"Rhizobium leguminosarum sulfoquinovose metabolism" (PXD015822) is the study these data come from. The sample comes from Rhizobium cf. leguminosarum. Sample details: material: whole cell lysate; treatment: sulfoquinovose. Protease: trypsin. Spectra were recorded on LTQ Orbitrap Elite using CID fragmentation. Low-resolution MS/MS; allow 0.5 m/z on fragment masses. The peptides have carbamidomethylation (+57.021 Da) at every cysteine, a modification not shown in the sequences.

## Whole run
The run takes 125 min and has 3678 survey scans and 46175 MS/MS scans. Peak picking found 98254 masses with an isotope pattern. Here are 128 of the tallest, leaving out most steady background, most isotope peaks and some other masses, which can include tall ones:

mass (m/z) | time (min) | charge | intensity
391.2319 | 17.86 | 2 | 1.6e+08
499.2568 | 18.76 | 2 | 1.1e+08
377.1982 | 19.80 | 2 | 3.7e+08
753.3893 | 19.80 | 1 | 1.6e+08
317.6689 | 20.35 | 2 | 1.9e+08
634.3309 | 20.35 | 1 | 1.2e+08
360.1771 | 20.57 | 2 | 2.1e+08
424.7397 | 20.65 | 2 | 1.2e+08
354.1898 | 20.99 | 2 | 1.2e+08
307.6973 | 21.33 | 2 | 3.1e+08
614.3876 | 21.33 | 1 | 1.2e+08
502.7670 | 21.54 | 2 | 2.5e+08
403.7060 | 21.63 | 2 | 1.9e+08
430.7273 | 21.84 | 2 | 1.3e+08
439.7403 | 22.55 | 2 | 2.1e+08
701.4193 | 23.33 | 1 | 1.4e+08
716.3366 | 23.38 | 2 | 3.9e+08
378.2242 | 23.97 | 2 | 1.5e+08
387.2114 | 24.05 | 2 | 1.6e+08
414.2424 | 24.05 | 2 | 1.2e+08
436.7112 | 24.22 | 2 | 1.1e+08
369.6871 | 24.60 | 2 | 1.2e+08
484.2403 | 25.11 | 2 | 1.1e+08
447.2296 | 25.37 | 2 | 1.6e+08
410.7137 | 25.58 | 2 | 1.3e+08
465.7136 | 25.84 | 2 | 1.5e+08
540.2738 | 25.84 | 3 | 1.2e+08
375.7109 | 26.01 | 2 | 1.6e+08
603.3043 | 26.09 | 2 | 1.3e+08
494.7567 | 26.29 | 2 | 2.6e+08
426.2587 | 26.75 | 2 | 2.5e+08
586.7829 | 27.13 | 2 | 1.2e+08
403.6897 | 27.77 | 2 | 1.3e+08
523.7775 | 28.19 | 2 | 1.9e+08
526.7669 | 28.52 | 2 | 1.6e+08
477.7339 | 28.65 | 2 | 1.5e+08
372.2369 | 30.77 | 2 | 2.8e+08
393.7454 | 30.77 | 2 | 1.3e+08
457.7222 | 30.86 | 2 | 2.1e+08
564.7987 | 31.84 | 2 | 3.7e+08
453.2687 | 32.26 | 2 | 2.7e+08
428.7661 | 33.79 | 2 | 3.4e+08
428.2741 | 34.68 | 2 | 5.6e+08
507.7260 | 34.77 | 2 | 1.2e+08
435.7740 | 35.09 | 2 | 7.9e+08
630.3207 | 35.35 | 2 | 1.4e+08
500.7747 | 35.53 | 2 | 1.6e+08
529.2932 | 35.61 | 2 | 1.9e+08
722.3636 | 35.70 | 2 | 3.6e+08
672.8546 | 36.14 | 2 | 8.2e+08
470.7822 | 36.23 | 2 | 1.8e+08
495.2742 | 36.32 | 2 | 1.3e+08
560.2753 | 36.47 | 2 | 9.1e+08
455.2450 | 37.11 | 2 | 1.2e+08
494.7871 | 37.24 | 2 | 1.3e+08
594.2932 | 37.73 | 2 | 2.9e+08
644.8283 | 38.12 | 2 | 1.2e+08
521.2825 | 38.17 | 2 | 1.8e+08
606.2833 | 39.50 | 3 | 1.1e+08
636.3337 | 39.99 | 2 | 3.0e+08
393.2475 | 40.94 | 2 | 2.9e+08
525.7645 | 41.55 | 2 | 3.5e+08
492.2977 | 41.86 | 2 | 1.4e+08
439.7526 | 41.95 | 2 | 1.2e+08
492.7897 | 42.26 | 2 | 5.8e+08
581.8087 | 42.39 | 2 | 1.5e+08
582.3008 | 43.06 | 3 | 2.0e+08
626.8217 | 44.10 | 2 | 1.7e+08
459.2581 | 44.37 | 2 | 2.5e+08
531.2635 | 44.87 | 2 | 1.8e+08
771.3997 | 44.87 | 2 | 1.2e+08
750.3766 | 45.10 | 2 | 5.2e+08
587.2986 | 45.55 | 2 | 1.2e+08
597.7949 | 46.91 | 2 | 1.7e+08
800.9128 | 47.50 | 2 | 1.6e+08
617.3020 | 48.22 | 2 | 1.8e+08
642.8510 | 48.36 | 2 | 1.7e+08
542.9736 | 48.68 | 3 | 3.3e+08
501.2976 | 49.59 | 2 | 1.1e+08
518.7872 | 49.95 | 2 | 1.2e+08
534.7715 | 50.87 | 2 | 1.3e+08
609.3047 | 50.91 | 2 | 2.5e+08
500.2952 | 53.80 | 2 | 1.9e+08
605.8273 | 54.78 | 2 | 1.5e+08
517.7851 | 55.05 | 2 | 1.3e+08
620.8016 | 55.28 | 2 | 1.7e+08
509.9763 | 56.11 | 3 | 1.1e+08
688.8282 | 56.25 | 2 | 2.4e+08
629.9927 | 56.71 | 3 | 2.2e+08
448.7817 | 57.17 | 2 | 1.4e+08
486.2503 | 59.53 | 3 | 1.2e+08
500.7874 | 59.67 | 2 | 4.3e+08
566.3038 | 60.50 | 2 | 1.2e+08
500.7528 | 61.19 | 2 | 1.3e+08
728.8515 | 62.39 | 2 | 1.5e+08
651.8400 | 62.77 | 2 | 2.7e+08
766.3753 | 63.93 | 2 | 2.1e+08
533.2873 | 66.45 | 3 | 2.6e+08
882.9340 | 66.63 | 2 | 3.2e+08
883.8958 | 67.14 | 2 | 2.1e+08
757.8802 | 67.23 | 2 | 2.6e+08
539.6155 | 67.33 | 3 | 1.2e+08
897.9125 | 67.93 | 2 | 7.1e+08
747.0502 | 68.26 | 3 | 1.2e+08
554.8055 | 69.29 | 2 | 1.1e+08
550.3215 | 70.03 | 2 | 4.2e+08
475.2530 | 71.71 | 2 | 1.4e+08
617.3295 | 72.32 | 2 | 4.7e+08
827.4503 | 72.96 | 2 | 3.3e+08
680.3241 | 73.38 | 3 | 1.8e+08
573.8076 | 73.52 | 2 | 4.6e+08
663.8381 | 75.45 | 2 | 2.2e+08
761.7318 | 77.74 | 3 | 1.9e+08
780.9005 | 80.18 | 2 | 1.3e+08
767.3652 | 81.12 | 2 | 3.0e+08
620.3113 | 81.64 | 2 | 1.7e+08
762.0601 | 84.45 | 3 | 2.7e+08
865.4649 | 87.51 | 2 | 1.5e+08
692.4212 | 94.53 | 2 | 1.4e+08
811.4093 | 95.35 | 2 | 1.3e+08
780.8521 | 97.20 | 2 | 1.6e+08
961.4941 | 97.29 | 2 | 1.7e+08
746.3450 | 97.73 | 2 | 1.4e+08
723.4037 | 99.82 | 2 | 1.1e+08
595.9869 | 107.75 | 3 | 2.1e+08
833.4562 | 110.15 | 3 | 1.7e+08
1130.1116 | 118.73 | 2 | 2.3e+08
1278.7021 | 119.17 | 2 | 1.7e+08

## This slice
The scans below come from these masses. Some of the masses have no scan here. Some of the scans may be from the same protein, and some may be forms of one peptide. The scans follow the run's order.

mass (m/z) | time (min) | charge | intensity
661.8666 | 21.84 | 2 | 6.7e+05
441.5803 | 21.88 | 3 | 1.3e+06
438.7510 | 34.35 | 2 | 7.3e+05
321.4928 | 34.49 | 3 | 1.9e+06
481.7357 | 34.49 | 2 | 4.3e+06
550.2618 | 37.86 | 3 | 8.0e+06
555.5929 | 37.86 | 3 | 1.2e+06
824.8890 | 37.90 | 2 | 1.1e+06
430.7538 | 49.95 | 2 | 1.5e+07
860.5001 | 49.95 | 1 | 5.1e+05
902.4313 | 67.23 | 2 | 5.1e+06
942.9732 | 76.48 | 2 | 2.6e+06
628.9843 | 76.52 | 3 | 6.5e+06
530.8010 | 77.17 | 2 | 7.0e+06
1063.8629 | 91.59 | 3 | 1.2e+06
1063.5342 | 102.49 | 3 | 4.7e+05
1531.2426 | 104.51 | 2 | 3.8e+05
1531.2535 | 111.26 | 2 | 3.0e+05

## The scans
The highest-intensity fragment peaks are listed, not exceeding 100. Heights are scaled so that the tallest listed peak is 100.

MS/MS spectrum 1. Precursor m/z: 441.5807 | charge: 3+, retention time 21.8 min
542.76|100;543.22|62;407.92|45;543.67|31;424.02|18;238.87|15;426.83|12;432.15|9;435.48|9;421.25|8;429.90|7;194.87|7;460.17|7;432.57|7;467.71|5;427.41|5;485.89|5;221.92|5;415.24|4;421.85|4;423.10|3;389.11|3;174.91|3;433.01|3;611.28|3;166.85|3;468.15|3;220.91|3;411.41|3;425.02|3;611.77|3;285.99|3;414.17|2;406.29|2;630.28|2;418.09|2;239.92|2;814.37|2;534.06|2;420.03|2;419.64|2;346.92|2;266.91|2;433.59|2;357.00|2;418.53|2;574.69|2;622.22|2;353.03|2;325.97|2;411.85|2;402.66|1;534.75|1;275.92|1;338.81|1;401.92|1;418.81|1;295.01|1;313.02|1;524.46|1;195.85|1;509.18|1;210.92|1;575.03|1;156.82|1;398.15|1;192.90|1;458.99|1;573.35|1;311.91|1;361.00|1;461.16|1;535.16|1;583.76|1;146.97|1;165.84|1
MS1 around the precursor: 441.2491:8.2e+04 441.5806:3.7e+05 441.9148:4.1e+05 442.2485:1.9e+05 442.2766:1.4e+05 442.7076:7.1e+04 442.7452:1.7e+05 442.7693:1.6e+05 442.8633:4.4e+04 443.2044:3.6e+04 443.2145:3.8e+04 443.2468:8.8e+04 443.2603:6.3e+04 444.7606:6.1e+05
Possible sequences:
* THNRPSGLALTR (confidence 99%)
From: Transketolase (tkt, A0A7Y2W4B6, Rhizobium laguerreae)
Peak annotations:
ion	m/z
y1	174.91
y3	389.11
y4	460.17
y6	630.28
y8	814.37
y9++	485.89
y10++	542.76
y11++	611.28
b2	238.87
b8++	432.15
b9++	467.71
b2-H2O	220.91
b8-NH3++	424.02
y8++ or y11+++	407.92
p-H2O+++	435.48
y4 M+1	461.16

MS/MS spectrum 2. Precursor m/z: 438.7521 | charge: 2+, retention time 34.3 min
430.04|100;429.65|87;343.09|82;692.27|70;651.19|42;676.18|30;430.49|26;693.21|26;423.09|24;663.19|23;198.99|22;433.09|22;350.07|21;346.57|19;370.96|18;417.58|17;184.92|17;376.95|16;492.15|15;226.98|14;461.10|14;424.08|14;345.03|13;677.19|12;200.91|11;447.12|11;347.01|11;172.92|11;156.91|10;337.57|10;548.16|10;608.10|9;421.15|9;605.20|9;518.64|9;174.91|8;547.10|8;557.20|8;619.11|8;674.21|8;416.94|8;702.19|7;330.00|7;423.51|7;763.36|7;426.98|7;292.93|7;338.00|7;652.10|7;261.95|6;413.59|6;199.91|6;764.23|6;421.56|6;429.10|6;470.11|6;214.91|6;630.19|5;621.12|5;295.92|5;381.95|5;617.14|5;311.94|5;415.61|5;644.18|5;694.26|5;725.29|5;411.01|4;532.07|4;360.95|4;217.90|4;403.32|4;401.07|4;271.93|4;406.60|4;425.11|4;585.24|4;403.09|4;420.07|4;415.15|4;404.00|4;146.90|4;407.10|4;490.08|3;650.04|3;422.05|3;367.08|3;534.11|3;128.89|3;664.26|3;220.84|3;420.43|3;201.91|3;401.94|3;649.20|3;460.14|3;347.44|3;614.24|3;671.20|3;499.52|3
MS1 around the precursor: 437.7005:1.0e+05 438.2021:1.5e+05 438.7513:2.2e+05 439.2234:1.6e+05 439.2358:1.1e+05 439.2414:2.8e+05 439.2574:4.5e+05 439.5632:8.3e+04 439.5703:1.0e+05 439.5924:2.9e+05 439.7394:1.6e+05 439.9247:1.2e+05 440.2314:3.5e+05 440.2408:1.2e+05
Possible sequences:
* LASLM[+15.9949]GIR (confidence 95%)
From: Transketolase (tkt, A0A7Y2W4B6, Rhizobium laguerreae)
Peak annotations:
ion	m/z
y1	174.91
y3	345.03
y4	492.15
y5	605.20
y6	692.27
y6++	346.57
y7	763.36
b2	184.92
b5	532.07
b7	702.19
b4-H2O	367.08
a2 or y1-H2O	156.91
p-H2O++	430.04
y6 M+1	693.21

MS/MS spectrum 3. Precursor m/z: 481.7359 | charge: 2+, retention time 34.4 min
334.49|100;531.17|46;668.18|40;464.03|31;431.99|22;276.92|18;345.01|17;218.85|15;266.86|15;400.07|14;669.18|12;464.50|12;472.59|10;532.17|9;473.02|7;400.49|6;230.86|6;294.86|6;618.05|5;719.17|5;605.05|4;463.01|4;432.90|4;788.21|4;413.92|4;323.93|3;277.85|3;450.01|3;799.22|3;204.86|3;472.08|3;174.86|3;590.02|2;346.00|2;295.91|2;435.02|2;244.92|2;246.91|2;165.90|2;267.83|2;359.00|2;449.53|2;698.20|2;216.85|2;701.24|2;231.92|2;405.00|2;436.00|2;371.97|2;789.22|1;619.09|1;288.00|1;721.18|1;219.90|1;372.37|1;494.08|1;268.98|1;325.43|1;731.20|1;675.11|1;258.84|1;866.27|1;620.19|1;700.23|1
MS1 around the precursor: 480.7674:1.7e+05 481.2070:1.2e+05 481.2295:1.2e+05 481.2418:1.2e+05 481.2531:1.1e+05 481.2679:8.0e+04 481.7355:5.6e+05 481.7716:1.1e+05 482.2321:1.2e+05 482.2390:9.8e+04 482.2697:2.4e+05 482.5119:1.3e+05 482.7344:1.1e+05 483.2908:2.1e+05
Possible sequences:
* YMHWGIR (confidence 99%)
From: Transketolase (tkt, A0A7Y2W4B6, Rhizobium laguerreae)
Peak annotations:
ion	m/z
y1	174.86
y3	345.01
y4	531.17
y5	668.18
y5++	334.49
y6	799.22
y6++	400.07
b2	294.86
b3	431.99
b4	618.05
b6	788.21
b2-H2O	276.92
b3-H2O	413.92
a2	266.86
p-H2O++	472.59
b3 M+1	432.90
y4 M+1	532.17
b4 M+1	619.09
y5 M+1	669.18
b6 M+1	789.22

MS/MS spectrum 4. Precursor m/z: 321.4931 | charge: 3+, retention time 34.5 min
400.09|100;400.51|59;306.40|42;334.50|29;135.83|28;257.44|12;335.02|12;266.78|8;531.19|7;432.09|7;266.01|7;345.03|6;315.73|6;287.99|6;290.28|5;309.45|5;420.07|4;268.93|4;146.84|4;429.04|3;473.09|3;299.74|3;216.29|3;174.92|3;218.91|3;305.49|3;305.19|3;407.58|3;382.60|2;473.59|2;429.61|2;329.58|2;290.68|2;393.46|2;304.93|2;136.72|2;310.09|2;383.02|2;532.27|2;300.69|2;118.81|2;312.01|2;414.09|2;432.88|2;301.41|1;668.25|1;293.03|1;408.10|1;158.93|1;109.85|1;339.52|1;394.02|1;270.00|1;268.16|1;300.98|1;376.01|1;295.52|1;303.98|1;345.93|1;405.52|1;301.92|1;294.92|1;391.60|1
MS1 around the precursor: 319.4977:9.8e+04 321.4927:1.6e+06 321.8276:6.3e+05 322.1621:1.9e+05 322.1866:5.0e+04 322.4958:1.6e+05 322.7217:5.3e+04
Same neutral mass as scan 3, in a different charge state and at about the same time. Recurring here: that scan's b3, y1, y3, y4, y5++ and y6++.
Possible sequences:
* YMHWGIR (confidence 99%)
From: Transketolase (tkt, A0A7Y2W4B6, Rhizobium laguerreae)
Peak annotations:
ion	m/z
y1	174.92
y2	287.99
y3	345.03
y4	531.19
y4++	266.01
y5++	334.50
y6++	400.09
b3	432.09
b4++	309.45
y4-NH3++ or y4-H2O++	257.44
imm(Y)	135.83
y4 M+1	532.27

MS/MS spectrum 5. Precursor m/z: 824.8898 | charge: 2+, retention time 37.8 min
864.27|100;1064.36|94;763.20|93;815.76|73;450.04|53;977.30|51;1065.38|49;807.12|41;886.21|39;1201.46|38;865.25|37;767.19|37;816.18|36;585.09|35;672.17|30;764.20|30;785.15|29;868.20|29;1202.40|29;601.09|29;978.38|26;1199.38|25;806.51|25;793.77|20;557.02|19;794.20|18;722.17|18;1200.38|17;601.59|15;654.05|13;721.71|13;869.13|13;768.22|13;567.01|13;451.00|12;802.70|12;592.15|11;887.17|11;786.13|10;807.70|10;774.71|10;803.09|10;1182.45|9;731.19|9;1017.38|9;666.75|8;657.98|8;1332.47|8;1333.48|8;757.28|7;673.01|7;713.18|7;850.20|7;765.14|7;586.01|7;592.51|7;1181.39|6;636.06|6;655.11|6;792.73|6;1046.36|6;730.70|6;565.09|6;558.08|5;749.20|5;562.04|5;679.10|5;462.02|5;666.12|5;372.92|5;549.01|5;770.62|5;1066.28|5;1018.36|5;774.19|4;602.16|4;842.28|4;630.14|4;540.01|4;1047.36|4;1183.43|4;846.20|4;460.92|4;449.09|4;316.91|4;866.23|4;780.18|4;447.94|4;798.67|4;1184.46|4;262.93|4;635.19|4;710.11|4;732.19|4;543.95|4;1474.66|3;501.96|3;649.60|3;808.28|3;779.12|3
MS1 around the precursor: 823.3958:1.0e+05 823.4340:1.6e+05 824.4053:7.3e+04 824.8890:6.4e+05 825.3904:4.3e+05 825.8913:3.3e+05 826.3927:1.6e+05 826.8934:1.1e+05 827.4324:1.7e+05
Possible sequences:
* TSQMHSITPTDFAGR (confidence 99%)
From: Transketolase (tkt, A0A7Y2W4B6, Rhizobium laguerreae)
Peak annotations:
ion	m/z
y4	450.04
y5	565.09
y6	666.12
y7	763.20
y8	864.27
y9	977.30
y10	1064.36
y11	1201.46
y11++	601.09
y12	1332.47
y12++	666.75
y13++	731.19
y14++	774.71
b3	316.91
b4	447.94
b5	585.09
b6	672.17
b7	785.15
b8	886.21
b11	1199.38
y8-H2O	846.20
y10-H2O	1046.36
y13-H2O++	721.71
b5-H2O	567.01
b6-H2O	654.05
b7-H2O	767.19
b8-H2O	868.20
b11-H2O	1181.39
a5	557.02
p-H2O++	815.76
y4 M+1	451.00
b5 M+1	586.01
b6 M+1	673.01
y7 M+1	764.20
b7 M+1	786.13
y8 M+1	865.25
b8-H2O M+1	869.13
b8 M+1	887.17
y9 M+1	978.38
y10 M+1	1065.38
b11 M+1	1200.38
y11 M+1	1202.40
y12 M+1	1333.48

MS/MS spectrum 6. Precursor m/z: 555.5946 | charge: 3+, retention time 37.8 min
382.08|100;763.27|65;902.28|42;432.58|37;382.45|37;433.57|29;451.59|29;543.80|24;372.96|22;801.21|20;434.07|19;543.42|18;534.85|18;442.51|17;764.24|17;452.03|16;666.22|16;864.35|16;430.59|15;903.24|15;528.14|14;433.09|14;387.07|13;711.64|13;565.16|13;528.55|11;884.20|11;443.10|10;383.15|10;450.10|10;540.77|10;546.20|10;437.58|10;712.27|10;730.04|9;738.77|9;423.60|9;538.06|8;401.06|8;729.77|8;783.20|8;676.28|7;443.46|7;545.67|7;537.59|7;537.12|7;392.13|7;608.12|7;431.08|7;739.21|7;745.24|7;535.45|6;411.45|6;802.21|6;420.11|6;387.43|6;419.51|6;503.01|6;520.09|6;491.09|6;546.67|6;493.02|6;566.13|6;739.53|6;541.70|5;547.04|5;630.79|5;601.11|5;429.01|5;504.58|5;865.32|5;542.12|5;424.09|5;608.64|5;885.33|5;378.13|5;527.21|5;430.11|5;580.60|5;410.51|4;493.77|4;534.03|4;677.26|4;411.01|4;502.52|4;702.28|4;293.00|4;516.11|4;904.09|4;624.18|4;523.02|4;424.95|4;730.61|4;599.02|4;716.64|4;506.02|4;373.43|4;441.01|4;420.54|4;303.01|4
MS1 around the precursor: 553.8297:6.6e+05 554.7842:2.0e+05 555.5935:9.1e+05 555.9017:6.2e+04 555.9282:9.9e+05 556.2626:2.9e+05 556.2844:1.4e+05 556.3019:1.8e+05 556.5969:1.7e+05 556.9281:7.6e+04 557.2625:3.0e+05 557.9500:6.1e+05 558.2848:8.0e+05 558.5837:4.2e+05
Relative to scan 5, the neutral mass is about 16.00 Da heavier. Shared peaks include scan 5's y4, y5, y6, y7 and y8. Moved by the same mass, divided by the ion's charge: scan 5's b5 to 601.11, b7 to 801.21, b8 to 902.28, y13++ to 738.77.
Possible sequences:
* TSQM[+15.9949]HSITPTDFAGR (confidence 98%)
From: Transketolase (tkt, A0A7Y2W4B6, Rhizobium laguerreae)
Peak annotations:
ion	m/z
y3	303.01
y4	450.10
y5	565.16
y6	666.22
y7	763.27
y7++	382.08
y8	864.35
y8++	432.58
y13++	738.77
b5	601.11
b7	801.21
b8	902.28
b8++	451.59
y5 M+1	566.13
y7 M+1	764.24
b7 M+1	802.21
y8 M+1	865.32
b8 M+1	903.24

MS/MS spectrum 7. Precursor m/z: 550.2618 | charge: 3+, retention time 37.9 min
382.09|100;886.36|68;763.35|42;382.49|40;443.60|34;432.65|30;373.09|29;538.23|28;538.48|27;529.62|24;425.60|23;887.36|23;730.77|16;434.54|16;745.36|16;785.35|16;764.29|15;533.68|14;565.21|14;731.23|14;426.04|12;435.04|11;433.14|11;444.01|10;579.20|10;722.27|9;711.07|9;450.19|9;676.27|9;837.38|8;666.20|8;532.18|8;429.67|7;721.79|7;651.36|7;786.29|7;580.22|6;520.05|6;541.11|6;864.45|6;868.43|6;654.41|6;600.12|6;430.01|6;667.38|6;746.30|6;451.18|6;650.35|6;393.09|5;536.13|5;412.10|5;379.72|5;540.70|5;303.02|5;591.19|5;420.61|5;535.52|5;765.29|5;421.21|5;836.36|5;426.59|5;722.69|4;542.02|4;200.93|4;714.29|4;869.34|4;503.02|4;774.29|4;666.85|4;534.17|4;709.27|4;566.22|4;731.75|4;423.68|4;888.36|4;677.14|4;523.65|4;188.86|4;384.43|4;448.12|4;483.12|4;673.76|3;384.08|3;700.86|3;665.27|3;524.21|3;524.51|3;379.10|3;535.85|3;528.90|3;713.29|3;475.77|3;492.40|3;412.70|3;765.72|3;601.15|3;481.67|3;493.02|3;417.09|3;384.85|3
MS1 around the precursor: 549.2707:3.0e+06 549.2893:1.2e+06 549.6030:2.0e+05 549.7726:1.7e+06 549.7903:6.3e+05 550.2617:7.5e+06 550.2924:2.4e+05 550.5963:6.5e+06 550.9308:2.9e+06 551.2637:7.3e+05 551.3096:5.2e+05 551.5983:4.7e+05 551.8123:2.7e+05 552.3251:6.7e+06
Same neutral mass as scan 5, in a different charge state and at about the same time. Recurring here: scan 5's b7, b8, y4, y5, y6, y7, y8 and y13++.
Possible sequences:
* TSQMHSITPTDFAGR (confidence 99%)
From: Transketolase (tkt, A0A7Y2W4B6, Rhizobium laguerreae)
Peak annotations:
ion	m/z
y4	450.19
y5	565.21
y6	666.20
y7	763.35
y7++	382.09
y8	864.45
y8++	432.65
y13++	730.77
b4	448.12
b7	785.35
b8	886.36
b8++	443.60
b10-H2O++	533.68
y5 M+1	566.22
y7 M+1	764.29
b7 M+1	786.29
b8 M+1	887.36

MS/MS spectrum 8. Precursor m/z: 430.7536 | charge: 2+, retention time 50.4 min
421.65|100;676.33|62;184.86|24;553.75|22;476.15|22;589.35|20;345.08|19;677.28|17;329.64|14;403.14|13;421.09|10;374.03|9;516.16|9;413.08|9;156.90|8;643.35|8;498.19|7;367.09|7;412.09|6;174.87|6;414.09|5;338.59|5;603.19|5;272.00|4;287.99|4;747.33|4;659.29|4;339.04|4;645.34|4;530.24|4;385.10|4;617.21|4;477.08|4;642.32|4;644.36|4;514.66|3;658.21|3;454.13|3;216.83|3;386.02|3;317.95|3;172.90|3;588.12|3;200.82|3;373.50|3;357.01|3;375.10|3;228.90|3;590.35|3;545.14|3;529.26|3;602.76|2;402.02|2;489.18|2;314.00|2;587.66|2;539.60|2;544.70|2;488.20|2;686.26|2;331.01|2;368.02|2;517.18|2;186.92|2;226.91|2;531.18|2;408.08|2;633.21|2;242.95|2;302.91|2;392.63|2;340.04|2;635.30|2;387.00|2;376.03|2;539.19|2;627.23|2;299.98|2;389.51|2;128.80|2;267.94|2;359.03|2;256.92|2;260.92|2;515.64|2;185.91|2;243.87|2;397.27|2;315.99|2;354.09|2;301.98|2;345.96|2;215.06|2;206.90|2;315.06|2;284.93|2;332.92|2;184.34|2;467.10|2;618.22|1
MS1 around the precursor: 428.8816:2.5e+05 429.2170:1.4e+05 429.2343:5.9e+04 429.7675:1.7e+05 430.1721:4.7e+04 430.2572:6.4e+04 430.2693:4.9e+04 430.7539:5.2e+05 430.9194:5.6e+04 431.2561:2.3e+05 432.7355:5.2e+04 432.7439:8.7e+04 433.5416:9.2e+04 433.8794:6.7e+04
Relative to scan 2, this peptide measures about 16.00 Da lighter. Shared peaks include scan 2's b2, y1 and y3. Shifted by that mass: that scan's b5 to 516.16, b7 to 686.26, y4 to 476.15, y5 to 589.35, y6 to 676.33.
Possible sequences:
* LASLMGIR (confidence 99%)
From: Transketolase (tkt, A0A7Y2W4B6, Rhizobium laguerreae)
Peak annotations:
ion	m/z
y1	174.87
y2	287.99
y3	345.08
y4	476.15
y5	589.35
y6	676.33
y7	747.33
y7++	374.03
b2	184.86
b3	272.00
b4	385.10
b5	516.16
b7	686.26
y6-H2O++	329.64
b4-H2O	367.09
b5-H2O	498.19
p-H2O++	421.65
b4-H2O M+1	368.02
y4 M+1	477.08
b5 M+1	517.18
y5 M+1	590.35
y6 M+1	677.28

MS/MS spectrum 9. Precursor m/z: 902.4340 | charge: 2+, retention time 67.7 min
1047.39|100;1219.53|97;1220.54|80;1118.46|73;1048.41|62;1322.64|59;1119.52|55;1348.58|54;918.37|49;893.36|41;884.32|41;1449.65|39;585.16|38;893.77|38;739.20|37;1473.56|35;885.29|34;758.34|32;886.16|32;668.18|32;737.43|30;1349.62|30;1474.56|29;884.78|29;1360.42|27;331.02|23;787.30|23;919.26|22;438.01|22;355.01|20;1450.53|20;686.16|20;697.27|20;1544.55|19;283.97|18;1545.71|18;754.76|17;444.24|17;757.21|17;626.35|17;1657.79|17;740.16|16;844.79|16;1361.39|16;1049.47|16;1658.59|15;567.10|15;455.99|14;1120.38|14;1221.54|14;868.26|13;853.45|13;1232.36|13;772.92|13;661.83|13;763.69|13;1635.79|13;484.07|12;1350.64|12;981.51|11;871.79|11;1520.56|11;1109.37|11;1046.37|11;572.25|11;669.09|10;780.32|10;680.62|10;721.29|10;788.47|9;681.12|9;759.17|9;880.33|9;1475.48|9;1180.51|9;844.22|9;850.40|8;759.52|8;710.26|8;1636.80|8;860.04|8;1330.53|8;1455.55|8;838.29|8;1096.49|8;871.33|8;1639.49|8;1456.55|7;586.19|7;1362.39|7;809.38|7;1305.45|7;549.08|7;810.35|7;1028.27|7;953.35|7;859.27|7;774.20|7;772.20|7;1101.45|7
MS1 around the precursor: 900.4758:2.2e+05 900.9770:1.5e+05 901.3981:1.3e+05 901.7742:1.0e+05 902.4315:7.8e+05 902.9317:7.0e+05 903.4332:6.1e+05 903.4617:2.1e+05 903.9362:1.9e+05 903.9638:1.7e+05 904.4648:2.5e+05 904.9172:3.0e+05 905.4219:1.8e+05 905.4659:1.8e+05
Possible sequences:
* PADATETAECWQIAIK (confidence 99%)
From: Transketolase (tkt, A0A7Y2W4B6, Rhizobium laguerreae)
Peak annotations:
ion	m/z
y3	331.02
y4	444.24
y5	572.25
y6	758.34
y7	918.37
y8	1047.39
y9	1118.46
y10	1219.53
y11	1348.58
y12	1449.65
y13	1520.56
y14	1635.79
b3	283.97
b4	355.01
b5	455.99
b6	585.16
b7	686.16
b8	757.21
b10	1046.37
b11	1232.36
b12	1360.42
b13	1473.56
b14	1544.55
b15	1657.79
y9-NH3	1101.45
y11-H2O	1330.53
y14-H2O++	809.38
b5-H2O	438.01
b6-H2O	567.10
b7-H2O	668.18
b8-H2O	739.20
b9-H2O	868.26
b10-H2O	1028.27
b13-H2O	1455.55
p-H2O++	893.36
b6 M+1	586.19
b7-H2O M+1	669.09
b8-H2O M+1	740.16
y6 M+1	759.17
y7 M+1	919.26
y8 M+1	1048.41
y9 M+1	1119.52
y10 M+1	1220.54
y11 M+1	1349.62
b12 M+1	1361.39
y12 M+1	1450.53
b13 M+1	1474.56
b14 M+1	1545.71
y14 M+1	1636.80
b15 M+1	1658.59

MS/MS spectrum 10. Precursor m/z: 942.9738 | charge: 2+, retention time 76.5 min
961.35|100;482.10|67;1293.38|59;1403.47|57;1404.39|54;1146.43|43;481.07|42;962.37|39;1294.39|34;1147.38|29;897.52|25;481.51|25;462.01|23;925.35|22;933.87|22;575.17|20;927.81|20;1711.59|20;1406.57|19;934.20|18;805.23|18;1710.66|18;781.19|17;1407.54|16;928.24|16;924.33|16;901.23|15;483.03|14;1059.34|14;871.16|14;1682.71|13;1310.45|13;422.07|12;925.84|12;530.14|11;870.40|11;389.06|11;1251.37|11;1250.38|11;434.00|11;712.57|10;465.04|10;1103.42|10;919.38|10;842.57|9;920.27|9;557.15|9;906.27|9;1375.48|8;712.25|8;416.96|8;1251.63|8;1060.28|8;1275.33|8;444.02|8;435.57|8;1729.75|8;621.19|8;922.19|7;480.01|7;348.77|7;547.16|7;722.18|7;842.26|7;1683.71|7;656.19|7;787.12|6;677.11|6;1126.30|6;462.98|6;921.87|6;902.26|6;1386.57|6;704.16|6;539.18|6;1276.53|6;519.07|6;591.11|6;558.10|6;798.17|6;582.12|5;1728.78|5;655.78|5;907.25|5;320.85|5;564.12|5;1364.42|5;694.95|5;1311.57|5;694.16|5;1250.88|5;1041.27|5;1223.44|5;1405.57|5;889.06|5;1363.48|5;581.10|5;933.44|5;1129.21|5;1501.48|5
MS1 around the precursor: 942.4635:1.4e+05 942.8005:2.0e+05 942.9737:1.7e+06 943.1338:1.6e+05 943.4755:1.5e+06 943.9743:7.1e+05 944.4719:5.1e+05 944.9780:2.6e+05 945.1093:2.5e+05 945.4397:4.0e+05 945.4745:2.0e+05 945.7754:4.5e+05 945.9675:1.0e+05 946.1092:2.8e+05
Possible sequences:
* SGGFLIFSDYCRPPIR (confidence 99%)
From: Transketolase (tkt, A0A7Y2W4B6, Rhizobium laguerreae)
Peak annotations:
ion	m/z
y4	482.10
y6	798.17
y7	961.35
y9++	582.12
y10	1310.45
y10++	655.78
y11++	712.25
y13++	842.57
b5	462.01
b6	575.17
b7	722.18
b9	924.33
b12	1403.47
b15	1710.66
y5-NH3	621.19
y9-NH3	1146.43
y11-NH3	1406.57
b5-H2O	444.02
b6-H2O	557.15
b7-H2O	704.16
b9-H2O	906.27
b12-NH3	1386.57
a5	434.00
a6	547.16
a7	694.16
a12	1375.48
a15	1682.71
y6-NH3 or a8	781.19
y8-NH3 or a10	1059.34
p-H2O++	933.87
b5 M+1	462.98
y4 M+1	483.03
b9-H2O M+1	907.25
y7 M+1	962.37
y9-NH3 M+1	1147.38
y10 M+1	1311.57
b12 M+1	1404.39
y11-NH3 M+1	1407.54
b15 M+1	1711.59

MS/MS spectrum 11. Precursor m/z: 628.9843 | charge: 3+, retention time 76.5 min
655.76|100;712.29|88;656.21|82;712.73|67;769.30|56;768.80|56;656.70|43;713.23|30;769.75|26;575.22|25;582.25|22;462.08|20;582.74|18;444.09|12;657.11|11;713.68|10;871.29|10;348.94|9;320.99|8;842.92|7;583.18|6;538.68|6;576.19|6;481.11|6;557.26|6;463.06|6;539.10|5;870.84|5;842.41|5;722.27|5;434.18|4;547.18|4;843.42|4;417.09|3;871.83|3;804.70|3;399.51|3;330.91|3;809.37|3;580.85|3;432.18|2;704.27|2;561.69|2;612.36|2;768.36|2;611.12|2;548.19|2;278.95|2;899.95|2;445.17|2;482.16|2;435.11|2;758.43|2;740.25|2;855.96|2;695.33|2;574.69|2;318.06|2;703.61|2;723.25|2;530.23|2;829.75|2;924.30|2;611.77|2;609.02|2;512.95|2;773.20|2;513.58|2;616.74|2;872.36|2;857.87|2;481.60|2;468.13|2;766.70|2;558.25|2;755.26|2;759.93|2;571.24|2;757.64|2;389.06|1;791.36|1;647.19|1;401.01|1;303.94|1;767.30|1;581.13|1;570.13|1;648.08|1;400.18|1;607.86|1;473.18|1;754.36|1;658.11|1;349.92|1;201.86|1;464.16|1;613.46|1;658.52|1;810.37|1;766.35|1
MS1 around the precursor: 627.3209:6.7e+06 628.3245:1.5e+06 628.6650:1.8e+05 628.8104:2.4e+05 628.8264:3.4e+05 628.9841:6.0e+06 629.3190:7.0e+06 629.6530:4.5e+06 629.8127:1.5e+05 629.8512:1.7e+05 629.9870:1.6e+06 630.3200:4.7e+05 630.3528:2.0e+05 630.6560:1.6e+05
The same neutral mass as scan 10, in a different charge state and at about the same time. Recurring here: scan 10's b5, b6, b7, y9++, y10++, y11++ and y13++.
Possible sequences:
* SGGFLIFSDYCRPPIR (confidence 99%)
From: Transketolase (tkt, A0A7Y2W4B6, Rhizobium laguerreae)
Peak annotations:
ion	m/z
y8++	538.68
y9++	582.25
y10++	655.76
y11++	712.29
y12++	769.30
y13++	842.41
y14++	871.29
b4	348.94
b5	462.08
b6	575.22
b7	722.27
b8	809.37
b5-H2O	444.09
b6-H2O	557.26
b7-H2O	704.27
a4	320.99
b5-H2O M+1	445.17
b5 M+1	463.06
b6-H2O M+1	558.25
b6 M+1	576.19
b7 M+1	723.25
b8 M+1	810.37

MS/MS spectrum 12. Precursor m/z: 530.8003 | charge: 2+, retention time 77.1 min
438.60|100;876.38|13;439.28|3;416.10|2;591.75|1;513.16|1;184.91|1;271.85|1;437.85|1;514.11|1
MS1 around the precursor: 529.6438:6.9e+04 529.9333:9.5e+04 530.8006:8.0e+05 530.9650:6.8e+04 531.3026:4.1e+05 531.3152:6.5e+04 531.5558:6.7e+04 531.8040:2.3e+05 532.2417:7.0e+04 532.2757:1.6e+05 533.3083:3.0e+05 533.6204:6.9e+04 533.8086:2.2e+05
Possible sequences:
* AIPNLMVFR (confidence 40%)
From: Transketolase (tkt, A0A7Y2W4B6, Rhizobium laguerreae), if the peptide is right
Peak annotations:
ion	m/z
y7	876.38
y7++	438.60

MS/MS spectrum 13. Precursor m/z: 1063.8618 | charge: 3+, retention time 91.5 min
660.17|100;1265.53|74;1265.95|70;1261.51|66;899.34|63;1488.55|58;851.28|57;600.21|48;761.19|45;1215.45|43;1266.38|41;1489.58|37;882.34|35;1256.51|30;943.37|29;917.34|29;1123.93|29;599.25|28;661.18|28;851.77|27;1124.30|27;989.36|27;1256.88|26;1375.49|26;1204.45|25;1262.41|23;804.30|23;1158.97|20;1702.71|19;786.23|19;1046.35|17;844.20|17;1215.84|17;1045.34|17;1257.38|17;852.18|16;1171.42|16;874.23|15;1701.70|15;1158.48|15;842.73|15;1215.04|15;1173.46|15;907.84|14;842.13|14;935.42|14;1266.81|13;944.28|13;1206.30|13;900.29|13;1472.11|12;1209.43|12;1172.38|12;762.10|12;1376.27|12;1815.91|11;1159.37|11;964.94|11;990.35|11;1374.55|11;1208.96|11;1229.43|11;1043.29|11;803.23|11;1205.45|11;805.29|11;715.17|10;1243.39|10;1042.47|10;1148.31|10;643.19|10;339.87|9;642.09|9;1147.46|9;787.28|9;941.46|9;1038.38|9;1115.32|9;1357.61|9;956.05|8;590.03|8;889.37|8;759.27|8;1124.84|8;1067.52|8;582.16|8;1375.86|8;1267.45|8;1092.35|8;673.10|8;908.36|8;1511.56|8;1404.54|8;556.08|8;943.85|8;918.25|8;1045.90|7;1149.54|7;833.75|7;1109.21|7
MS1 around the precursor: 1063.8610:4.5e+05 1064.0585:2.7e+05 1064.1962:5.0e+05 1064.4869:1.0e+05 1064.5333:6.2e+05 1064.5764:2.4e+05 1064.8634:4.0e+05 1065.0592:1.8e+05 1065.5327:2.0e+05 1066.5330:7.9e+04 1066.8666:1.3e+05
Possible sequences:
* KASEDALEVIN[+0.9840]GFLPETLGGSADLTPSNNTK (confidence 95%)
From: Transketolase (tkt, A0A7Y2W4B6, Rhizobium laguerreae)
Peak annotations:
ion	m/z
y6	660.17
y7	761.19
y8	874.23
y9	989.36
y11	1147.46
y12	1204.45
y13	1261.51
y14	1374.55
y16++	803.23
y17	1701.70
y17++	851.28
y18++	907.84
y21++	1067.52
y22++	1123.93
y23++	1173.46
b7	715.17
b8	844.20
b9	943.37
b11	1171.42
b13	1375.49
b14	1488.55
b17	1815.91
b18++	964.94
b23++	1158.97
b24++	1215.45
b25++	1265.53
b29++	1472.11
y6-NH3	643.19
b10-H2O	1038.38
b18-H2O++	956.05
b25-H2O++	1256.51
y6 M+1	661.18
y7 M+1	762.10
y9 M+1	990.35
b11 M+1	1172.38
y12 M+1	1205.45
y13 M+1	1262.41
b14 M+1	1489.58
y17 M+1	1702.71

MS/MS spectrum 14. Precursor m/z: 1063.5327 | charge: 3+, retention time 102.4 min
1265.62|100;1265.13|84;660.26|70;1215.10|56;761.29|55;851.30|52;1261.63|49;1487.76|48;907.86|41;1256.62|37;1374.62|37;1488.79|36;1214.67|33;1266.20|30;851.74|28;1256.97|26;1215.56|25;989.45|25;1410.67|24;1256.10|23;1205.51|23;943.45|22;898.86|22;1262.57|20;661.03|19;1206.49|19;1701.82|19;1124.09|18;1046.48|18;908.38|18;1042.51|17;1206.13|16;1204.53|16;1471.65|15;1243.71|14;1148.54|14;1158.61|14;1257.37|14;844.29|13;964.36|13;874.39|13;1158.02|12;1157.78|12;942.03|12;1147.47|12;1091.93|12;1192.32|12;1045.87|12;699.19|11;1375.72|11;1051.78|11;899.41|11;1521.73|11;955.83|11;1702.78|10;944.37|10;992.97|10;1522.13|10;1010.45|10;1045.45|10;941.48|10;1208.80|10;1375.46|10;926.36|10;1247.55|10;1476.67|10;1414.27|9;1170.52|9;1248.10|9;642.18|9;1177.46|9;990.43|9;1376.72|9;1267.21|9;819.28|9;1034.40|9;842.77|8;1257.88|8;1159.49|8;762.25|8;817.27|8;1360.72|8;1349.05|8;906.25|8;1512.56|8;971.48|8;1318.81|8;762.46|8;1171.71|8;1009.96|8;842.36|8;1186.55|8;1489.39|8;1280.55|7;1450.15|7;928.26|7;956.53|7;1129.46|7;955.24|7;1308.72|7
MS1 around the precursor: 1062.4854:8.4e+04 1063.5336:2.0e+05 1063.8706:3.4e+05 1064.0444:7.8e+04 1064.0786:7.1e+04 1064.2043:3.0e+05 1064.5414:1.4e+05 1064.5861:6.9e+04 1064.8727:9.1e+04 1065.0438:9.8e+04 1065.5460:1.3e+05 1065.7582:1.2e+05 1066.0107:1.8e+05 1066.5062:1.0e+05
Compared with scan 13, the neutral mass is about 0.99 Da lighter. The peaks in common include scan 13's y7, y8, y9, y11, y12, y13, y17 and y17++.
Possible sequences:
* KASEDALEVINGFLPETLGGSADLTPSNNTK (confidence 99%)
From: Transketolase (tkt, A0A7Y2W4B6, Rhizobium laguerreae)
Peak annotations:
ion	m/z
y6	660.26
y7	761.29
y8	874.39
y9	989.45
y11	1147.47
y12	1204.53
y13	1261.63
y17	1701.82
y17++	851.30
y20++	1010.45
b8	844.29
b9	943.45
b11	1170.52
b14	1487.76
b18++	964.36
b19++	992.97
b23++	1158.02
b24++	1215.10
b25++	1265.62
b28++	1414.27
b29++	1471.65
y9-H2O	971.48
y10-H2O	1042.51
y11-H2O	1129.46
y12-H2O	1186.55
y17-H2O++	842.36
b9-NH3	926.36
b25-H2O++	1256.10
b17-H2O++ or y18-H2O++	898.86
y18++ or b17++	907.86
y14 or b13	1374.62
b30++ or y30-H2O++	1521.73
y7 M+1	762.25
b9 M+1	944.37
y9 M+1	990.43
b11 M+1	1171.71
y13 M+1	1262.57
b14 M+1	1488.79
y17 M+1	1702.78

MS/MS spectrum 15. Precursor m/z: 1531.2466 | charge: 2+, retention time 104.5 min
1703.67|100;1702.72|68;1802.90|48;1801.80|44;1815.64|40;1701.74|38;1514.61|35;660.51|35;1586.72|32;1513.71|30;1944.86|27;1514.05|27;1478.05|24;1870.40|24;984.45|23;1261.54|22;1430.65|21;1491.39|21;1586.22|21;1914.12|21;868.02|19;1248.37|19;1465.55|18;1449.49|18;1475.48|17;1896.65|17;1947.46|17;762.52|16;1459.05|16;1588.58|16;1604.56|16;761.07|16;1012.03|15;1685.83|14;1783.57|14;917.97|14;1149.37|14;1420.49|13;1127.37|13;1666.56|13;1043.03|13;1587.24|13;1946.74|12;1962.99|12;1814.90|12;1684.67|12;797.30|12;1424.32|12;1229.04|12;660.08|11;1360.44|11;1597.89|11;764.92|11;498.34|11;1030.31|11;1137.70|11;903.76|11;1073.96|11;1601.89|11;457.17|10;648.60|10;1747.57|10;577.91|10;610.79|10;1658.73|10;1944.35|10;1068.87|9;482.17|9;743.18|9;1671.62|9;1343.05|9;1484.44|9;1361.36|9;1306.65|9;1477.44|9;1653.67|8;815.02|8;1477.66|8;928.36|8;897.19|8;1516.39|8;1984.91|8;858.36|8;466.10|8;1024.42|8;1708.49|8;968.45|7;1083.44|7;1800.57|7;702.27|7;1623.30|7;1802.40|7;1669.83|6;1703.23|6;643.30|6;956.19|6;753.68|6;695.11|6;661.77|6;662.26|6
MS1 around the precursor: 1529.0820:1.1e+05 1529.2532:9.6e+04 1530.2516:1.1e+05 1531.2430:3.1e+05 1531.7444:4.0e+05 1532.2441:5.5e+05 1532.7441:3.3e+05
Relative to scan 13, this peptide measures about 128.08 Da lighter. Shared peaks include scan 13's y6, y13 and y17.
Possible sequences:
* ASEDALEVIN[+0.9840]GFLPETLGGSADLTPSNNTK (confidence 70%)
From: Transketolase (tkt, A0A7Y2W4B6, Rhizobium laguerreae), if the peptide is right
Peak annotations:
ion	m/z
y6	660.51
y13	1261.54
y17	1701.74
y18	1814.90
b9	928.36
b15	1586.72
y6-NH3	643.30
y19-NH3	1944.86
b8-H2O	797.30
b11-NH3	1083.44
b16-H2O	1669.83
b20-NH3	1984.91

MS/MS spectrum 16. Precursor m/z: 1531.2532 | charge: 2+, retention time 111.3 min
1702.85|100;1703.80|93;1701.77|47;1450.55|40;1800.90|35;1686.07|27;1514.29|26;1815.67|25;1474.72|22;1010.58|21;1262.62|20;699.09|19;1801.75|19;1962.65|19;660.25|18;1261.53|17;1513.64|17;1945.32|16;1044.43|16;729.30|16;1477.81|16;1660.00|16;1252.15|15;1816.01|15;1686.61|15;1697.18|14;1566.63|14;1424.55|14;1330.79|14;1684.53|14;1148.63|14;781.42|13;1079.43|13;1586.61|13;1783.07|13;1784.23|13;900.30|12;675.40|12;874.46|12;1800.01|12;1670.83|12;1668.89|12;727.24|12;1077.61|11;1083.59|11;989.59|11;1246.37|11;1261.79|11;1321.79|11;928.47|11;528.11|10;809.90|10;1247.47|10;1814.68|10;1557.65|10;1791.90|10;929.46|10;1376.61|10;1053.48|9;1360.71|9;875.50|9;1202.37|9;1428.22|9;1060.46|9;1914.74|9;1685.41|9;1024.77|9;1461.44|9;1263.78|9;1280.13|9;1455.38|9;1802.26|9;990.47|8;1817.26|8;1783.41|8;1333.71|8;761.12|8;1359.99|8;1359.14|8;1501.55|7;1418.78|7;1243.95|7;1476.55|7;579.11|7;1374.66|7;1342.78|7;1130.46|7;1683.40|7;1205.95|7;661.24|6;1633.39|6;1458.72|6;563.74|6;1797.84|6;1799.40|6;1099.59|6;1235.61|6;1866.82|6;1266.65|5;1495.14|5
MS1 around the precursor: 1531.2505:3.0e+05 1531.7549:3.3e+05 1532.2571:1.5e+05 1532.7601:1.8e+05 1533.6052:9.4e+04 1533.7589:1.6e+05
Possible sequences:
* ASEDALEVINGFLPETLGGSADLTPSNNTK selected as M+1 (confidence 45%)
* ASEDALEVIN[+0.9840]GFLPETLGGSADLTPSNNTK (confidence 45%)
The extra dalton could be deamidation or an isotope peak.
From: Transketolase (tkt, A0A7Y2W4B6, Rhizobium laguerreae)
Peak annotations, taking the likeliest candidate:
ion	m/z
y6	660.25
y7	761.12
y8	874.46
y9	989.59
y10	1060.46
y13	1261.53
y14	1374.66
y17	1701.77
y18	1814.68
y29++	1495.14
b9	928.47
b11	1099.59
b12	1246.37
b16	1686.61
b17	1800.01
y11-NH3	1130.46
y15-NH3	1458.72
y18-NH3	1797.84
b13-NH3	1342.78
b16-H2O	1668.89
a9	900.30
y6 M+1	661.24
y9 M+1	990.47
b12 M+1	1247.47

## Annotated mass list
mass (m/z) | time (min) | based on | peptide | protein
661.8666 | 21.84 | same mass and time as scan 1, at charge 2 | THNRPSGLALTR | tkt
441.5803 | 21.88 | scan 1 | THNRPSGLALTR | tkt
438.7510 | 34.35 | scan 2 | LASLM[+15.9949]GIR | tkt
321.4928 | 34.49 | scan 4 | YMHWGIR | tkt
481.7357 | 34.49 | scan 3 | YMHWGIR | tkt
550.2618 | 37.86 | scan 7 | TSQMHSITPTDFAGR | tkt
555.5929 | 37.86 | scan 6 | TSQM[+15.9949]HSITPTDFAGR | tkt
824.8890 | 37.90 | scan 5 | TSQMHSITPTDFAGR | tkt
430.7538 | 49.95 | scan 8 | LASLMGIR | tkt
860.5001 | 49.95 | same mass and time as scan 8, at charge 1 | LASLMGIR | tkt
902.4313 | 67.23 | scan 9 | PADATETAECWQIAIK | tkt
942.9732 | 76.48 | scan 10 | SGGFLIFSDYCRPPIR | tkt
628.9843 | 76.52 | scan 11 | SGGFLIFSDYCRPPIR | tkt
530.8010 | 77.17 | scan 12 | AIPNLMVFR (only a guess) | tkt, if the peptide is right
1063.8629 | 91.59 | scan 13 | KASEDALEVIN[+0.9840]GFLPETLGGSADLTPSNNTK | tkt
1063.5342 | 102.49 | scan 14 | KASEDALEVINGFLPETLGGSADLTPSNNTK | tkt
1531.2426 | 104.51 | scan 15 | ASEDALEVIN[+0.9840]GFLPETLGGSADLTPSNNTK (uncertain) | tkt, if the peptide is right
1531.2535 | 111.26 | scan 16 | ASEDALEVINGFLPETLGGSADLTPSNNTK selected as M+1 (uncertain) | tkt

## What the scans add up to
- Scans 1, 2, 3, 4, 5, 6, 7, 8, 9, 10, 11, 13, 14 and 16: 8 peptides of Transketolase (tkt, A0A7Y2W4B6, Rhizobium laguerreae). These scans cover residues 354-406, 427-450 and 489-516 of its 657 residues. Scans 12 and 15 may belong here too.